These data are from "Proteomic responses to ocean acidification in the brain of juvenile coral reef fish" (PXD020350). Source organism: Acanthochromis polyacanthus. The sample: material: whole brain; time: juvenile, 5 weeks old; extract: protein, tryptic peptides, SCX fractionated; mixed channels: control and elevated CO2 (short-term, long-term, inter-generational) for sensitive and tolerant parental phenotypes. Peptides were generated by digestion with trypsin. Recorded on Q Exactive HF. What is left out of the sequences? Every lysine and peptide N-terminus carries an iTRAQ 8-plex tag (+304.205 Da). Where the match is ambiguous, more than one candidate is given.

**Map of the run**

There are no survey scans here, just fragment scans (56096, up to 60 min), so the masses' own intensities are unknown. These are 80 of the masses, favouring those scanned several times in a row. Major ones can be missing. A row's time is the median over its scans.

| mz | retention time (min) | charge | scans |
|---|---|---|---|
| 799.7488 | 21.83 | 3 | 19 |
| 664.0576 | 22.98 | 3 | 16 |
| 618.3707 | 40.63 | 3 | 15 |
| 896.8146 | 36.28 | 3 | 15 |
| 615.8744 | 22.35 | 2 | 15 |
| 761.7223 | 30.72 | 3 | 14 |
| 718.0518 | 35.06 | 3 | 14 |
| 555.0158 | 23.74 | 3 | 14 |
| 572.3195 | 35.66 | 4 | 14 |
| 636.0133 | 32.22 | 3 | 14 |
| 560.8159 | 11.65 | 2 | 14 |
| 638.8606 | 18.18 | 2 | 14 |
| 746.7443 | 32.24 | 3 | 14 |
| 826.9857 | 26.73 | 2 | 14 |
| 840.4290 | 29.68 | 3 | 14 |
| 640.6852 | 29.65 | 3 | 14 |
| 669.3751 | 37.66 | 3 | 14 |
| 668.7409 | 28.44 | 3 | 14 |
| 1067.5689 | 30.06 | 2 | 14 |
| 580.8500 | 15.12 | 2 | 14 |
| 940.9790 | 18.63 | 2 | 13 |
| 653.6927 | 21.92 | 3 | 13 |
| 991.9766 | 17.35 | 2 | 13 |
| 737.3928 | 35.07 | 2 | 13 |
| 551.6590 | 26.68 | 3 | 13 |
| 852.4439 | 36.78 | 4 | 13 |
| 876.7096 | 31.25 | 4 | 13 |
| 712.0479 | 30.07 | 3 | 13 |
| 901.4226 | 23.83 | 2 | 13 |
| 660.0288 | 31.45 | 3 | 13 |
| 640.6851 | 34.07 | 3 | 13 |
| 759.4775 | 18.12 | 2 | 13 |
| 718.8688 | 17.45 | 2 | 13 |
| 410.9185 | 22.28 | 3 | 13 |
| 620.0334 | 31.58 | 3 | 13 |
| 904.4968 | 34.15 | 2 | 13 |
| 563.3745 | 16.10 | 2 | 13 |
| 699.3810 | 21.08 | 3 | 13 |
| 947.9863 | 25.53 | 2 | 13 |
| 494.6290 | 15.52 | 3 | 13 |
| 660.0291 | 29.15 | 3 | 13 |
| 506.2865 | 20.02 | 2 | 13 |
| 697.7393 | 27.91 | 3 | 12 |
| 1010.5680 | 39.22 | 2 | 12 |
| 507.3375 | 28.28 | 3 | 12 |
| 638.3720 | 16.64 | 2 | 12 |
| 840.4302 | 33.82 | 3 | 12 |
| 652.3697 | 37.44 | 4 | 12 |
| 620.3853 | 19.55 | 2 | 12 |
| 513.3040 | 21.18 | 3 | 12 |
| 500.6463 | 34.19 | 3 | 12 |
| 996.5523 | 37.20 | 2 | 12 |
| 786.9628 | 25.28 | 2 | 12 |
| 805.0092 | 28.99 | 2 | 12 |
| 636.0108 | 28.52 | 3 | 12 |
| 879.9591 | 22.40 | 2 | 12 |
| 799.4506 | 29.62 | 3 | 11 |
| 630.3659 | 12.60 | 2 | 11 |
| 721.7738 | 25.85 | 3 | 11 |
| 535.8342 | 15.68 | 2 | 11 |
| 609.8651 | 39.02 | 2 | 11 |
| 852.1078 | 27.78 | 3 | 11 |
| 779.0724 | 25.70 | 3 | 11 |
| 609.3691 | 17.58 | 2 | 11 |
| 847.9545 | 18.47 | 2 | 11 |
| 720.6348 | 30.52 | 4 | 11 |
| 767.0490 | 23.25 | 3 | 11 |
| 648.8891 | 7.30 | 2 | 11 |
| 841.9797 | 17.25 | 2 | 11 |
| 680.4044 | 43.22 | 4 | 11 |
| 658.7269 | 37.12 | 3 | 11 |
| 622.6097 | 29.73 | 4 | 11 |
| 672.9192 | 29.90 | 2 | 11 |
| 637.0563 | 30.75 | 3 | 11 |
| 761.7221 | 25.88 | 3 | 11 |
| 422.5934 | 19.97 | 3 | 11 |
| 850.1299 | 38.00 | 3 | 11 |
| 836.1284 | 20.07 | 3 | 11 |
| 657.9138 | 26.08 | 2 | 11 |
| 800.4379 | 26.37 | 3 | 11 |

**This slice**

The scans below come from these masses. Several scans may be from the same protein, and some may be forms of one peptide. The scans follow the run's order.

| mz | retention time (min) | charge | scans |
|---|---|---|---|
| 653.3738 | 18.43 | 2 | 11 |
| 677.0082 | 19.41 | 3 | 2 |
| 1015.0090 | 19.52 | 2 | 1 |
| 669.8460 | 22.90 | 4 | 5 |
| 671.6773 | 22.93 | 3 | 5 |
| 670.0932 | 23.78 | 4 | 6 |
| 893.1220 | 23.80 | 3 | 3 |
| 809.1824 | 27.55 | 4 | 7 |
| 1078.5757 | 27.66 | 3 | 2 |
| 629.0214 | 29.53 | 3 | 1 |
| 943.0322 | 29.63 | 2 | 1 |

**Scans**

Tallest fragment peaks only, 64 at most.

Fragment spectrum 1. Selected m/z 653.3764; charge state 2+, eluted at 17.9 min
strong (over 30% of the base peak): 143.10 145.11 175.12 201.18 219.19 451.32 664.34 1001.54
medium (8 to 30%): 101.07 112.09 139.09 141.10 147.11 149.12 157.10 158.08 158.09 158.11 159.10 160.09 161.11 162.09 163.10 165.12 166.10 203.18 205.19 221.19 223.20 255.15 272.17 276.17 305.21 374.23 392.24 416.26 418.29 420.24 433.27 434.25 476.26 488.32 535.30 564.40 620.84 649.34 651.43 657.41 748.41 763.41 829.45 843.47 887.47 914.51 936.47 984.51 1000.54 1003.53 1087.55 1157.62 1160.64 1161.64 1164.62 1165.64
Proposed peptide: SAADVIAQAR [90%]
Source protein: Dihydropyrimidinase-related protein 2 (A0A3Q1GS24)
Peak identities: Q immonium at 101.07 | R-17 immonium at 112.09 | y1-17 at 158.09 | y1 at 175.12 | whole tag at 305.21 | b1 at 392.24 | b4 at 649.34 | y6 at 657.41 | b5 at 748.41 | y8 at 843.47 | y9 at 914.51

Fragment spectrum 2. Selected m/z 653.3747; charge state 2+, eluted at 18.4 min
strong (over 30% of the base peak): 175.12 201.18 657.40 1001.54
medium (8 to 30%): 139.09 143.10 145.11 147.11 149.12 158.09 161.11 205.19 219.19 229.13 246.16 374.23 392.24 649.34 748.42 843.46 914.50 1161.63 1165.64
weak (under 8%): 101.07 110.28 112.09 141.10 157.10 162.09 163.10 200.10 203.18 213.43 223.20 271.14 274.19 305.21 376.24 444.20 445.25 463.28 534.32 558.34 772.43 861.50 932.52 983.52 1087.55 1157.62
The same precursor as scan 1. Shared peaks include that scan's b1, b4, b5, y1, y6, y8 and y9.
Proposed peptide: SAADVIAQAR [99%]
Source protein: Dihydropyrimidinase-related protein 2 (A0A3Q1GS24)
Peak identities: Q immonium at 101.07 | R-17 immonium at 112.09 | y1-17 at 158.09 | y1 at 175.12 | y2-17 at 229.13 | y2 at 246.16 | int(AQA) at 271.14 | whole tag at 305.21 | b1 at 392.24 | y4 at 445.25 | b2 at 463.28 | b3 at 534.32 | y5 at 558.34 | b4 at 649.34 | y6 at 657.40 | b5 at 748.42 | y7 at 772.43 | y8 at 843.46 | b6 at 861.50 | y9 at 914.50 | b7 at 932.52

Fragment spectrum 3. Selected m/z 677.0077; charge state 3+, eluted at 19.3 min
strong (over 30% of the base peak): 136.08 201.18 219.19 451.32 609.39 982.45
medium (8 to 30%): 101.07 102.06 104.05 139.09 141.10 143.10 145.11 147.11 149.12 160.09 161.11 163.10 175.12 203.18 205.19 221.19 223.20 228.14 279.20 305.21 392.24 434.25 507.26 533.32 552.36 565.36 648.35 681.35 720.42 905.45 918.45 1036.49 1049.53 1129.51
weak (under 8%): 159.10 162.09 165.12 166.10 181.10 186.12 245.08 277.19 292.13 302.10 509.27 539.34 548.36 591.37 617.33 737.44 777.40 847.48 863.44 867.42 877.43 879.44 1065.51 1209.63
Proposed peptide: GM[+15.9949]TAADDFYQGTK [99%]
Source protein: Dihydropyrimidinase-related protein 2 (A0A3Q1GS24)
Peak identities: Q immonium at 101.07 | M immonium at 104.05 | Y immonium at 136.08 | int(ADD) at 302.10 | whole tag at 305.21 | y1 at 451.32 | b2 at 509.27 | y2 at 552.36 | y3-18 at 591.37 | y3 at 609.39 | b4 at 681.35 | y4-17 at 720.42 | y4 at 737.44 | b6 at 867.42 | b7-64 at 918.45 | b7 at 982.45 | b8-64 at 1065.51 | b8 at 1129.51

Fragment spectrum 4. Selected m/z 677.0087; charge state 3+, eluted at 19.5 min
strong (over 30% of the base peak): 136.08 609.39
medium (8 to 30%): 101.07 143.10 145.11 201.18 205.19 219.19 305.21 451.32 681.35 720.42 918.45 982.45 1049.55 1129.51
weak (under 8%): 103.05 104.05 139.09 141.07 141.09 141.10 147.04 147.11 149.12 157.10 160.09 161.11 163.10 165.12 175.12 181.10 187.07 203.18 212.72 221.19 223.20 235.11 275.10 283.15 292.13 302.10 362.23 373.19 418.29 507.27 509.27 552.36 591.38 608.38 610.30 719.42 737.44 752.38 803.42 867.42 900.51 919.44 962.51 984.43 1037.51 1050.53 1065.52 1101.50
The same precursor as scan 3 and at about the same time. Shared peaks include that scan's b4, b6, b7, b8, y1, y2, y3 and y4.
Proposed peptide: GM[+15.9949]TAADDFYQGTK [99%]
Source protein: Dihydropyrimidinase-related protein 2 (A0A3Q1GS24)
Peak identities: Q immonium at 101.07 | M immonium at 104.05 | Y immonium at 136.08 | int(AD) at 187.07 | int(YQ) at 292.13 | int(ADD) at 302.10 | whole tag at 305.21 | b1 at 362.23 | y1 at 451.32 | b2 at 509.27 | y2 at 552.36 | y3-18 at 591.38 | y3 at 609.39 | b4 at 681.35 | y4-17 at 720.42 | y4 at 737.44 | b5 at 752.38 | b6-64 at 803.42 | b6 at 867.42 | y5 at 900.51 | b7-64 at 918.45 | b7 at 982.45 | b8-64 at 1065.52 | b8 at 1129.51

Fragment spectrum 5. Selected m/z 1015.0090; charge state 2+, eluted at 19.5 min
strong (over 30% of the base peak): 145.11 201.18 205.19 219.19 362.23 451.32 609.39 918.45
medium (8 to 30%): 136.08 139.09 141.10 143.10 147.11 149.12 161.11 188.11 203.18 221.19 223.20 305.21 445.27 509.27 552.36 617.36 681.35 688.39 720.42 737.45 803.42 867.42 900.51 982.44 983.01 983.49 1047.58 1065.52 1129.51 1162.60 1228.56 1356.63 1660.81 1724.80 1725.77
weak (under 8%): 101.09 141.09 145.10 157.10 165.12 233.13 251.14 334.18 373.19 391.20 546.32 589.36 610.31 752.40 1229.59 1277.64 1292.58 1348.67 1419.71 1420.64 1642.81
Same neutral mass as scan 4, at another charge and at about the same time. Shared peaks include scan 4's b6, b7, b8, y1, y2, y3, y4 and y5.
Proposed peptide: GM[+15.9949]TAADDFYQGTK [99%]
Source protein: Dihydropyrimidinase-related protein 2 (A0A3Q1GS24)
Peak identities: Y immonium at 136.08 | whole tag at 305.21 | b1 at 362.23 | b2-64 at 445.27 | y1 at 451.32 | b2 at 509.27 | b3-64 at 546.32 | y2 at 552.36 | y3 at 609.39 | b3 at 610.31 | b4-64 at 617.36 | b4 at 681.35 | b5-64 at 688.39 | y4-17 at 720.42 | y4 at 737.45 | b5 at 752.40 | b6-64 at 803.42 | b6 at 867.42 | y5 at 900.51 | b7-64 at 918.45 | b7 at 982.44 | precursor-64^2 at 983.01 | y6 at 1047.58 | b8-64 at 1065.52 | b8 at 1129.51 | y7 at 1162.60 | y8 at 1277.64 | b9 at 1292.58 | y9 at 1348.67 | y10 at 1419.71 | b10 at 1420.64

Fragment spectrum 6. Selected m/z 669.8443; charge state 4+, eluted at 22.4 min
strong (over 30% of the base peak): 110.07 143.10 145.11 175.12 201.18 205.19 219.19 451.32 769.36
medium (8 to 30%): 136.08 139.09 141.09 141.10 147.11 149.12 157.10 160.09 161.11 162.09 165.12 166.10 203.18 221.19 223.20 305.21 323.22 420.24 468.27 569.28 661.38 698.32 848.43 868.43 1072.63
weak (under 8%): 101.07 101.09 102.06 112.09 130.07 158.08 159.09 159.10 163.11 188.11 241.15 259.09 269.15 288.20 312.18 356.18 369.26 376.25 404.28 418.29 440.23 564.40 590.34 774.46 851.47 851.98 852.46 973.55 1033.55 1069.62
Proposed peptide: DLGAIAQVHAENGDIVAEEQHR [99%]
Source protein: Dihydropyrimidinase-related protein 2 (A0A3Q1GS24)
Peak identities: Q immonium at 101.07 | E immonium at 102.06 | H immonium at 110.07 | R-17 immonium at 112.09 | y1 at 175.12 | whole tag at 305.21 | y2 at 312.18 | b1 at 420.24 | y4 at 569.28 | b3 at 590.34 | b4 at 661.38 | y5 at 698.32 | y6 at 769.36 | b5 at 774.46 | b14^2 at 848.43 | y7 at 868.43 | b8 at 1072.63

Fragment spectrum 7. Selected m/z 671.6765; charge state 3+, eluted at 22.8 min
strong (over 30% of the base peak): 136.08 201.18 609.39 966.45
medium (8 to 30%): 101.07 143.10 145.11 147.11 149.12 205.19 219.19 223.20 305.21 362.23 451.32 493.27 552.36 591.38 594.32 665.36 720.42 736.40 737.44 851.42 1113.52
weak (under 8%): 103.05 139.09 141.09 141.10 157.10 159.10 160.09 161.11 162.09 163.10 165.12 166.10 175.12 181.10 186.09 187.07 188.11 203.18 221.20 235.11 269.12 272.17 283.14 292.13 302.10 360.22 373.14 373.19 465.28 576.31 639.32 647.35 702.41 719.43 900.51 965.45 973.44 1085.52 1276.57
Relative to scan 3, this peptide measures about 15.99 Da lighter. Shared peaks include scan 3's y1, y2, y3 and y4. Shifted by that mass: scan 3's b2 to 493.27, b4 to 665.36, b6 to 851.42, b7 to 966.45, b8 to 1113.52.
Proposed peptide: GMTAADDFYQGTK [99%]
Source protein: Dihydropyrimidinase-related protein 2 (A0A3Q1GS24)
Peak identities: Q immonium at 101.07 | Y immonium at 136.08 | int(QG) at 186.09 | int(AD) at 187.07 | int(YQ) at 292.13 | int(ADD) at 302.10 | whole tag at 305.21 | y4-18^2 at 360.22 | b1 at 362.23 | int(AADD) at 373.14 | y1 at 451.32 | a2 at 465.28 | b2 at 493.27 | y2 at 552.36 | b3-18 at 576.31 | y3-18 at 591.38 | b3 at 594.32 | y3 at 609.39 | y8^2 at 639.32 | b4-18 at 647.35 | b4 at 665.36 | y4-18 at 719.43 | y4-17 at 720.42 | b5 at 736.40 | y4 at 737.44 | b6 at 851.42 | y5 at 900.51 | b7 at 966.45 | a8 at 1085.52 | b8 at 1113.52 | b9 at 1276.57

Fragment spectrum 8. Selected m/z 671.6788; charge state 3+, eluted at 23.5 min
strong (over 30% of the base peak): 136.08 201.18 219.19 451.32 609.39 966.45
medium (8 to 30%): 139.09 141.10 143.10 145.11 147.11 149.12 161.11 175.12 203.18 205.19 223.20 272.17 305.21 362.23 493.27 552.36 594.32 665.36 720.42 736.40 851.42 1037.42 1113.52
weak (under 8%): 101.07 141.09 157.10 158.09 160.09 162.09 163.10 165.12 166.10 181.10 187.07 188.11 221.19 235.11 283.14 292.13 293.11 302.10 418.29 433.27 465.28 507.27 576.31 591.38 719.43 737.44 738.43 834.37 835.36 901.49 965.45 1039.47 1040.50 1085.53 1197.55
Same precursor as scan 7. Shared peaks include scan 7's b5, b6, b7, b8, y1, y2, y3 and y4.
Proposed peptide: GMTAADDFYQGTK [99%]
Source protein: Dihydropyrimidinase-related protein 2 (A0A3Q1GS24)
Peak identities: Q immonium at 101.07 | Y immonium at 136.08 | int(AD) at 187.07 | int(YQ) at 292.13 | int(ADD) at 302.10 | whole tag at 305.21 | b1 at 362.23 | y1 at 451.32 | a2 at 465.28 | b2 at 493.27 | y2 at 552.36 | b3-18 at 576.31 | y3-18 at 591.38 | b3 at 594.32 | y3 at 609.39 | b4 at 665.36 | y4-18 at 719.43 | y4-17 at 720.42 | b5 at 736.40 | y4 at 737.44 | b6 at 851.42 | b7 at 966.45 | a8 at 1085.53 | b8 at 1113.52

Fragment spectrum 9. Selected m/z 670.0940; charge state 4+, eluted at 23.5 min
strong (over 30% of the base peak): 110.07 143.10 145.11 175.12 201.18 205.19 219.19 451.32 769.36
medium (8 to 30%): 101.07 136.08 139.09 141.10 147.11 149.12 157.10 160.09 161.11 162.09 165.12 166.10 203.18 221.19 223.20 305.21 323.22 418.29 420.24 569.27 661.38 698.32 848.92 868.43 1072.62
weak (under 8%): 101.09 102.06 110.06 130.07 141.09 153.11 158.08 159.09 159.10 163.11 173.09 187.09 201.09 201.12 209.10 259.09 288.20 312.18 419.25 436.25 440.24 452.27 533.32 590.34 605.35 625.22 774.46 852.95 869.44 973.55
Compared with scan 6, the neutral mass is about 1.00 Da heavier. Shared peaks include scan 6's b5, b8, y1, y2, y4, y5, y6 and y7. Moved by the same mass, divided by the ion's charge: that scan's b14^2 to 848.92.
Proposed peptide: DLGAIAQVHAEN[+0.9840]GDIVAEEQHR [85%]
Source protein: Dihydropyrimidinase-related protein 2 (A0A3Q1GS24)
Peak identities: Q immonium at 101.07 | E immonium at 102.06 | H immonium at 110.07 | y1 at 175.12 | y2 at 312.18 | b1 at 420.24 | y3 at 440.24 | b2 at 533.32 | y4 at 569.27 | b3 at 590.34 | b9^2 at 605.35 | b4 at 661.38 | y5 at 698.32 | y6 at 769.36 | b5 at 774.46 | b14^2 at 848.92 | y7 at 868.43 | b7 at 973.55 | b8 at 1072.62

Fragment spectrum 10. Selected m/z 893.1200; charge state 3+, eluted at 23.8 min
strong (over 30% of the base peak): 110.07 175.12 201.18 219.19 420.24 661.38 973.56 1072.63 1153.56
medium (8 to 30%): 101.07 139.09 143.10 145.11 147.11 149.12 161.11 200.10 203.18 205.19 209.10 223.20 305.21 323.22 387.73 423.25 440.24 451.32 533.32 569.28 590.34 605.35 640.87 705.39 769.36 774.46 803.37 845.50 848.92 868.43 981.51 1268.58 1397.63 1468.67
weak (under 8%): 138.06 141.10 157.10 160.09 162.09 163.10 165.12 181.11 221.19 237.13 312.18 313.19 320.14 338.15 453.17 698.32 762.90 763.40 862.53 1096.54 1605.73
The same neutral mass as scan 9, at another charge and at about the same time. Shared peaks include scan 9's b14^2, y1, y2, y3, y4, y5, y6 and y7.
Proposed peptide: DLGAIAQVHAEN[+0.9840]GDIVAEEQHR [99%]
Source protein: Dihydropyrimidinase-related protein 2 (A0A3Q1GS24)
Peak identities: Q immonium at 101.07 | H immonium at 110.07 | y1 at 175.12 | int(HA-28) at 181.11 | int(AQ) at 200.10 | int(HA) at 209.10 | int(VH) at 237.13 | whole tag at 305.21 | y2 at 312.18 | int(IAQ) at 313.19 | int(HAE-18) at 320.14 | int(HAE) at 338.15 | b1 at 420.24 | y3 at 440.24 | int(HAEN[+0.9840]) at 453.17 | b2 at 533.32 | y4 at 569.28 | b3 at 590.34 | b9^2 at 605.35 | b10^2 at 640.87 | b4 at 661.38 | y5 at 698.32 | b11^2 at 705.39 | b12^2 at 762.90 | b12^2 isotope at 763.40 | y6 at 769.36 | b5 at 774.46 | y14^2 at 803.37 | b6 at 845.50 | b14^2 at 848.92 | y7 at 868.43 | b7 at 973.56 | y8 at 981.51 | b8 at 1072.63 | y9 at 1096.54 | y10 at 1153.56 | y11 at 1268.58 | y12 at 1397.63 | y13 at 1468.67 | y14 at 1605.73

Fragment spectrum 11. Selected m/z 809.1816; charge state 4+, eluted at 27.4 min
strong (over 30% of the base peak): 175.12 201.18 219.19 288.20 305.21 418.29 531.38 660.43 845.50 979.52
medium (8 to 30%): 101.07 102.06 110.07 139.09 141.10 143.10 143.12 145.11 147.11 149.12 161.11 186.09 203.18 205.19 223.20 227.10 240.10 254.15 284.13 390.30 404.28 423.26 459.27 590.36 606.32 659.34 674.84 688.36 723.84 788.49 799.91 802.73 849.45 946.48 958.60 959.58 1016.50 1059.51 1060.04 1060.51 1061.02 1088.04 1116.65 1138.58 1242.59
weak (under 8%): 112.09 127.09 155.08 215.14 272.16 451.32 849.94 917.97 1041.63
Proposed peptide: ILEQGITGPEGHVLSRPEEVEAEAVNR [99%]
Source protein: Dihydropyrimidinase-related protein 2 (A0A3Q1GS24)
Peak identities: Q immonium at 101.07 | E immonium at 102.06 | H immonium at 110.07 | R-17 immonium at 112.09 | int(GP-28) at 127.09 | int(GP) at 155.08 | y1 at 175.12 | int(QG) at 186.09 | int(IT) at 215.14 | int(PE) at 227.10 | int(GIT-18) at 254.15 | int(GIT) at 272.16 | int(GPE) at 284.13 | whole tag at 305.21 | a1 at 390.30 | b1 at 418.29 | y4 at 459.27 | b2 at 531.38 | y6 at 659.34 | b3 at 660.43 | b4 at 788.49 | y14^2 at 799.91 | b5 at 845.50 | y15^2 at 849.45 | y16^2 at 917.97 | y17^2 at 946.48 | b6 at 958.60 | y9 at 1016.50 | b7-18 at 1041.63 | y19^2 at 1059.51 | y20^2 at 1088.04 | b8 at 1116.65 | y21^2 at 1138.58 | y11 at 1242.59

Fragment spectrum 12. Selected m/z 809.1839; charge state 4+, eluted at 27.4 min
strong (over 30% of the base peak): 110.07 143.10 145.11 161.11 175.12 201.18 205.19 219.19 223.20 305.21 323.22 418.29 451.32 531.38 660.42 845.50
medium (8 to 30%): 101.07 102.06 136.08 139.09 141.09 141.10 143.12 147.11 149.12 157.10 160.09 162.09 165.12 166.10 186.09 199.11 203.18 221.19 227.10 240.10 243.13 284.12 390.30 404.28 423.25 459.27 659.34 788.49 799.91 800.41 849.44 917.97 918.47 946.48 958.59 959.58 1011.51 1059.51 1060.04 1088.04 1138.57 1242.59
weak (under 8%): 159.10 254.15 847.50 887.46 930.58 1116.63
Same precursor as scan 11 and at about the same time. Recurring here: scan 11's y11, y14^2, y15^2, y16^2, y17^2, y19^2, y20^2 and y21^2.
Proposed peptide: ILEQGITGPEGHVLSRPEEVEAEAVNR [99%]
Source protein: Dihydropyrimidinase-related protein 2 (A0A3Q1GS24)
Peak identities: Q immonium at 101.07 | E immonium at 102.06 | H immonium at 110.07 | y1 at 175.12 | int(GPE) at 284.12 | whole tag at 305.21 | a1 at 390.30 | b1 at 418.29 | y4 at 459.27 | b2 at 531.38 | y6 at 659.34 | b3 at 660.42 | b4 at 788.49 | y14^2 at 799.91 | y14^2 isotope at 800.41 | b5 at 845.50 | y15^2 at 849.44 | y8 at 887.46 | y16^2 at 917.97 | y16^2 isotope at 918.47 | y17^2 at 946.48 | b6 at 958.59 | y19^2 at 1059.51 | y20^2 at 1088.04 | y21^2 at 1138.57 | y11 at 1242.59

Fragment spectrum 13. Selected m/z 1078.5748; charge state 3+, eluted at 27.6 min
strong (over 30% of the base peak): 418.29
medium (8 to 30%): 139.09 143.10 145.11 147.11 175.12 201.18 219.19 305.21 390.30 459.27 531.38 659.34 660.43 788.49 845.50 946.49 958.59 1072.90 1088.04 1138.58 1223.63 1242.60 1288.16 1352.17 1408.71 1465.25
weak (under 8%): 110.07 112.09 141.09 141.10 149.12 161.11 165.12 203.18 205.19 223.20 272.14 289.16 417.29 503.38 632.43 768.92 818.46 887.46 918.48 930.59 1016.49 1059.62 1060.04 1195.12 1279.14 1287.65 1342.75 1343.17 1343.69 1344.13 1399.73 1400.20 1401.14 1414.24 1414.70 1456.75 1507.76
Same neutral mass as scan 12, in a different charge state and at about the same time. Recurring here: scan 12's y1, y4, y6, y8, y11, y17^2, y20^2 and y21^2.
Proposed peptide: ILEQGITGPEGHVLSRPEEVEAEAVNR [99%]
Source protein: Dihydropyrimidinase-related protein 2 (A0A3Q1GS24)
Peak identities: H immonium at 110.07 | R-17 immonium at 112.09 | y1 at 175.12 | y2-17 at 272.14 | y2 at 289.16 | whole tag at 305.21 | a1 at 390.30 | b1 at 418.29 | y4 at 459.27 | a2 at 503.38 | b2 at 531.38 | a3 at 632.43 | y6 at 659.34 | b3 at 660.43 | b12^2 at 768.92 | b4 at 788.49 | b13^2 at 818.46 | b5 at 845.50 | y8 at 887.46 | a6 at 930.59 | y17^2 at 946.49 | b6 at 958.59 | y9 at 1016.49 | b7 at 1059.62 | precursor-17^3 at 1072.90 | y20^2 at 1088.04 | y21^2 at 1138.58 | y22^2 at 1195.12 | y23^2 at 1223.63 | y11 at 1242.60 | y24-17^2 at 1279.14 | y24^2 at 1287.65 | y24^2 isotope at 1288.16 | b10 at 1342.75 | y25-18^2 at 1343.17 | y25^2 at 1352.17 | y26-18^2 at 1399.73 | y26-17^2 at 1400.20 | y26^2 at 1408.71

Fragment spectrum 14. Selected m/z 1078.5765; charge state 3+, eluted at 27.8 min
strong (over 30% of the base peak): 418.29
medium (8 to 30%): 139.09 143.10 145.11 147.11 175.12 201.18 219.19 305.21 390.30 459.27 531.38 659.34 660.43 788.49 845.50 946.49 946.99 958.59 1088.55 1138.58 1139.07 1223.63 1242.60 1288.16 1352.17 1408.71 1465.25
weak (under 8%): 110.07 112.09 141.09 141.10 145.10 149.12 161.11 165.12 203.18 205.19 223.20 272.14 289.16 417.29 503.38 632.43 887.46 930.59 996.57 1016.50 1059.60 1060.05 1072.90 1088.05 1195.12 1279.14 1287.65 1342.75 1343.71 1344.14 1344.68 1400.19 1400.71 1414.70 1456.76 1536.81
Same neutral mass as scan 12, at another charge and at about the same time. The peaks in common include that scan's y1, y4, y6, y8, y11, y17^2, y20^2 and y21^2.
Proposed peptide: ILEQGITGPEGHVLSRPEEVEAEAVNR [99%]
Source protein: Dihydropyrimidinase-related protein 2 (A0A3Q1GS24)
Peak identities: H immonium at 110.07 | R-17 immonium at 112.09 | y1 at 175.12 | y2-17 at 272.14 | y2 at 289.16 | whole tag at 305.21 | a1 at 390.30 | b1 at 418.29 | y4 at 459.27 | a2 at 503.38 | b2 at 531.38 | a3 at 632.43 | y6 at 659.34 | b3 at 660.43 | b4 at 788.49 | b5 at 845.50 | y8 at 887.46 | a6 at 930.59 | y17^2 at 946.49 | y17^2 isotope at 946.99 | b6 at 958.59 | b16^2 at 996.57 | y9 at 1016.50 | precursor-17^3 at 1072.90 | y20^2 at 1088.05 | y20^2 isotope at 1088.55 | y21^2 at 1138.58 | y22^2 at 1195.12 | y23^2 at 1223.63 | y11 at 1242.60 | y24-17^2 at 1279.14 | y24^2 at 1287.65 | y24^2 isotope at 1288.16 | b10 at 1342.75 | y25^2 at 1352.17 | y26-17^2 at 1400.19 | y26-17^2 isotope at 1400.71 | y26^2 at 1408.71

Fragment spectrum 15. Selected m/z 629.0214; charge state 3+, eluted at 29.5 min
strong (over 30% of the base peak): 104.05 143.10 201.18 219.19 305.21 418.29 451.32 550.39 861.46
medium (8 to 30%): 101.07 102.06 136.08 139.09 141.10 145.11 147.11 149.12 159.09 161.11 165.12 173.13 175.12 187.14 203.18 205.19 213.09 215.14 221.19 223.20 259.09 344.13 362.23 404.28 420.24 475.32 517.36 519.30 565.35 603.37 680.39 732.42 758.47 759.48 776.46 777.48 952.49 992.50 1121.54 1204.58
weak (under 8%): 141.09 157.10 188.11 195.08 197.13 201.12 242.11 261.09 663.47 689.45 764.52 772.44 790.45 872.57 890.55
Proposed peptide: GIQEEMETLVK [99%]
Source protein: Dihydropyrimidinase-related protein 2 (A0A3Q1GS24)
Peak identities: Q immonium at 101.07 | E immonium at 102.06 | M immonium at 104.05 | whole tag at 305.21 | b1 at 362.23 | y1 at 451.32 | b2 at 475.32 | y2 at 550.39 | b3 at 603.37 | y3 at 663.47 | b4 at 732.42 | y4 at 764.52 | b5 at 861.46 | b6 at 992.50 | b7 at 1121.54 | b8-18 at 1204.58

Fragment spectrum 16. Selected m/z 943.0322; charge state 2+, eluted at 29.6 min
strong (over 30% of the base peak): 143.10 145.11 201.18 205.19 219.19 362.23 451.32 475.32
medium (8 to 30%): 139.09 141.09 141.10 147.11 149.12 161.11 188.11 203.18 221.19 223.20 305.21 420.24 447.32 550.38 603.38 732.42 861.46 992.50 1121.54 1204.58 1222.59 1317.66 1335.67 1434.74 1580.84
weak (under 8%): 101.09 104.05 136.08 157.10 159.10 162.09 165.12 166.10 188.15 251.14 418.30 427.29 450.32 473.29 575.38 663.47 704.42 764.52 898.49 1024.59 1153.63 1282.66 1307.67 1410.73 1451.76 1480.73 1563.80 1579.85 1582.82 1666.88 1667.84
The same neutral mass as scan 15, in a different charge state and at about the same time. The peaks in common include that scan's b4, b5, b6, b7, y1, y2, y3 and y4.
Proposed peptide: GIQEEMETLVK [99%]
Source protein: Dihydropyrimidinase-related protein 2 (A0A3Q1GS24)
Peak identities: M immonium at 104.05 | whole tag at 305.21 | b1 at 362.23 | a2 at 447.32 | y1 at 451.32 | b2 at 475.32 | y2 at 550.38 | a3 at 575.38 | b3 at 603.38 | y3 at 663.47 | a4 at 704.42 | b4 at 732.42 | y4 at 764.52 | b5 at 861.46 | b6 at 992.50 | y6 at 1024.59 | b7 at 1121.54 | y7 at 1153.63 | b8-18 at 1204.58 | b8 at 1222.59 | a9 at 1307.67 | b9-18 at 1317.66 | b9 at 1335.67 | y9 at 1410.73 | b10 at 1434.74

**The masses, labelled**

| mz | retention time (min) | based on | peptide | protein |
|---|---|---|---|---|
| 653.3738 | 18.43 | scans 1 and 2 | SAADVIAQAR | Dihydropyrimidinase-related protein 2 (A0A3Q1GS24) |
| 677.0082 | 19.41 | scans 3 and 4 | GM[+15.9949]TAADDFYQGTK | Dihydropyrimidinase-related protein 2 (A0A3Q1GS24) |
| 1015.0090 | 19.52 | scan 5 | GM[+15.9949]TAADDFYQGTK | Dihydropyrimidinase-related protein 2 (A0A3Q1GS24) |
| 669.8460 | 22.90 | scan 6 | DLGAIAQVHAENGDIVAEEQHR | Dihydropyrimidinase-related protein 2 (A0A3Q1GS24) |
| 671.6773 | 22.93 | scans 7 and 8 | GMTAADDFYQGTK | Dihydropyrimidinase-related protein 2 (A0A3Q1GS24) |
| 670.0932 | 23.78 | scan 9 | DLGAIAQVHAEN[+0.9840]GDIVAEEQHR | Dihydropyrimidinase-related protein 2 (A0A3Q1GS24) |
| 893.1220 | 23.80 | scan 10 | DLGAIAQVHAEN[+0.9840]GDIVAEEQHR | Dihydropyrimidinase-related protein 2 (A0A3Q1GS24) |
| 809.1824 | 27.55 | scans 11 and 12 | ILEQGITGPEGHVLSRPEEVEAEAVNR | Dihydropyrimidinase-related protein 2 (A0A3Q1GS24) |
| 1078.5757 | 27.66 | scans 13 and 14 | ILEQGITGPEGHVLSRPEEVEAEAVNR | Dihydropyrimidinase-related protein 2 (A0A3Q1GS24) |
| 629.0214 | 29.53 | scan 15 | GIQEEMETLVK | Dihydropyrimidinase-related protein 2 (A0A3Q1GS24) |
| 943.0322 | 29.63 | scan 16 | GIQEEMETLVK | Dihydropyrimidinase-related protein 2 (A0A3Q1GS24) |

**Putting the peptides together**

- Scans 1, 2, 3, 4, 5, 6, 7, 8, 9, 10, 11, 12, 13, 14, 15 and 16: 5 peptides of Dihydropyrimidinase-related protein 2 (A0A3Q1GS24). These scans cover residues 158-170, 223-233, 266-314 and 335-344 of its 648 residues.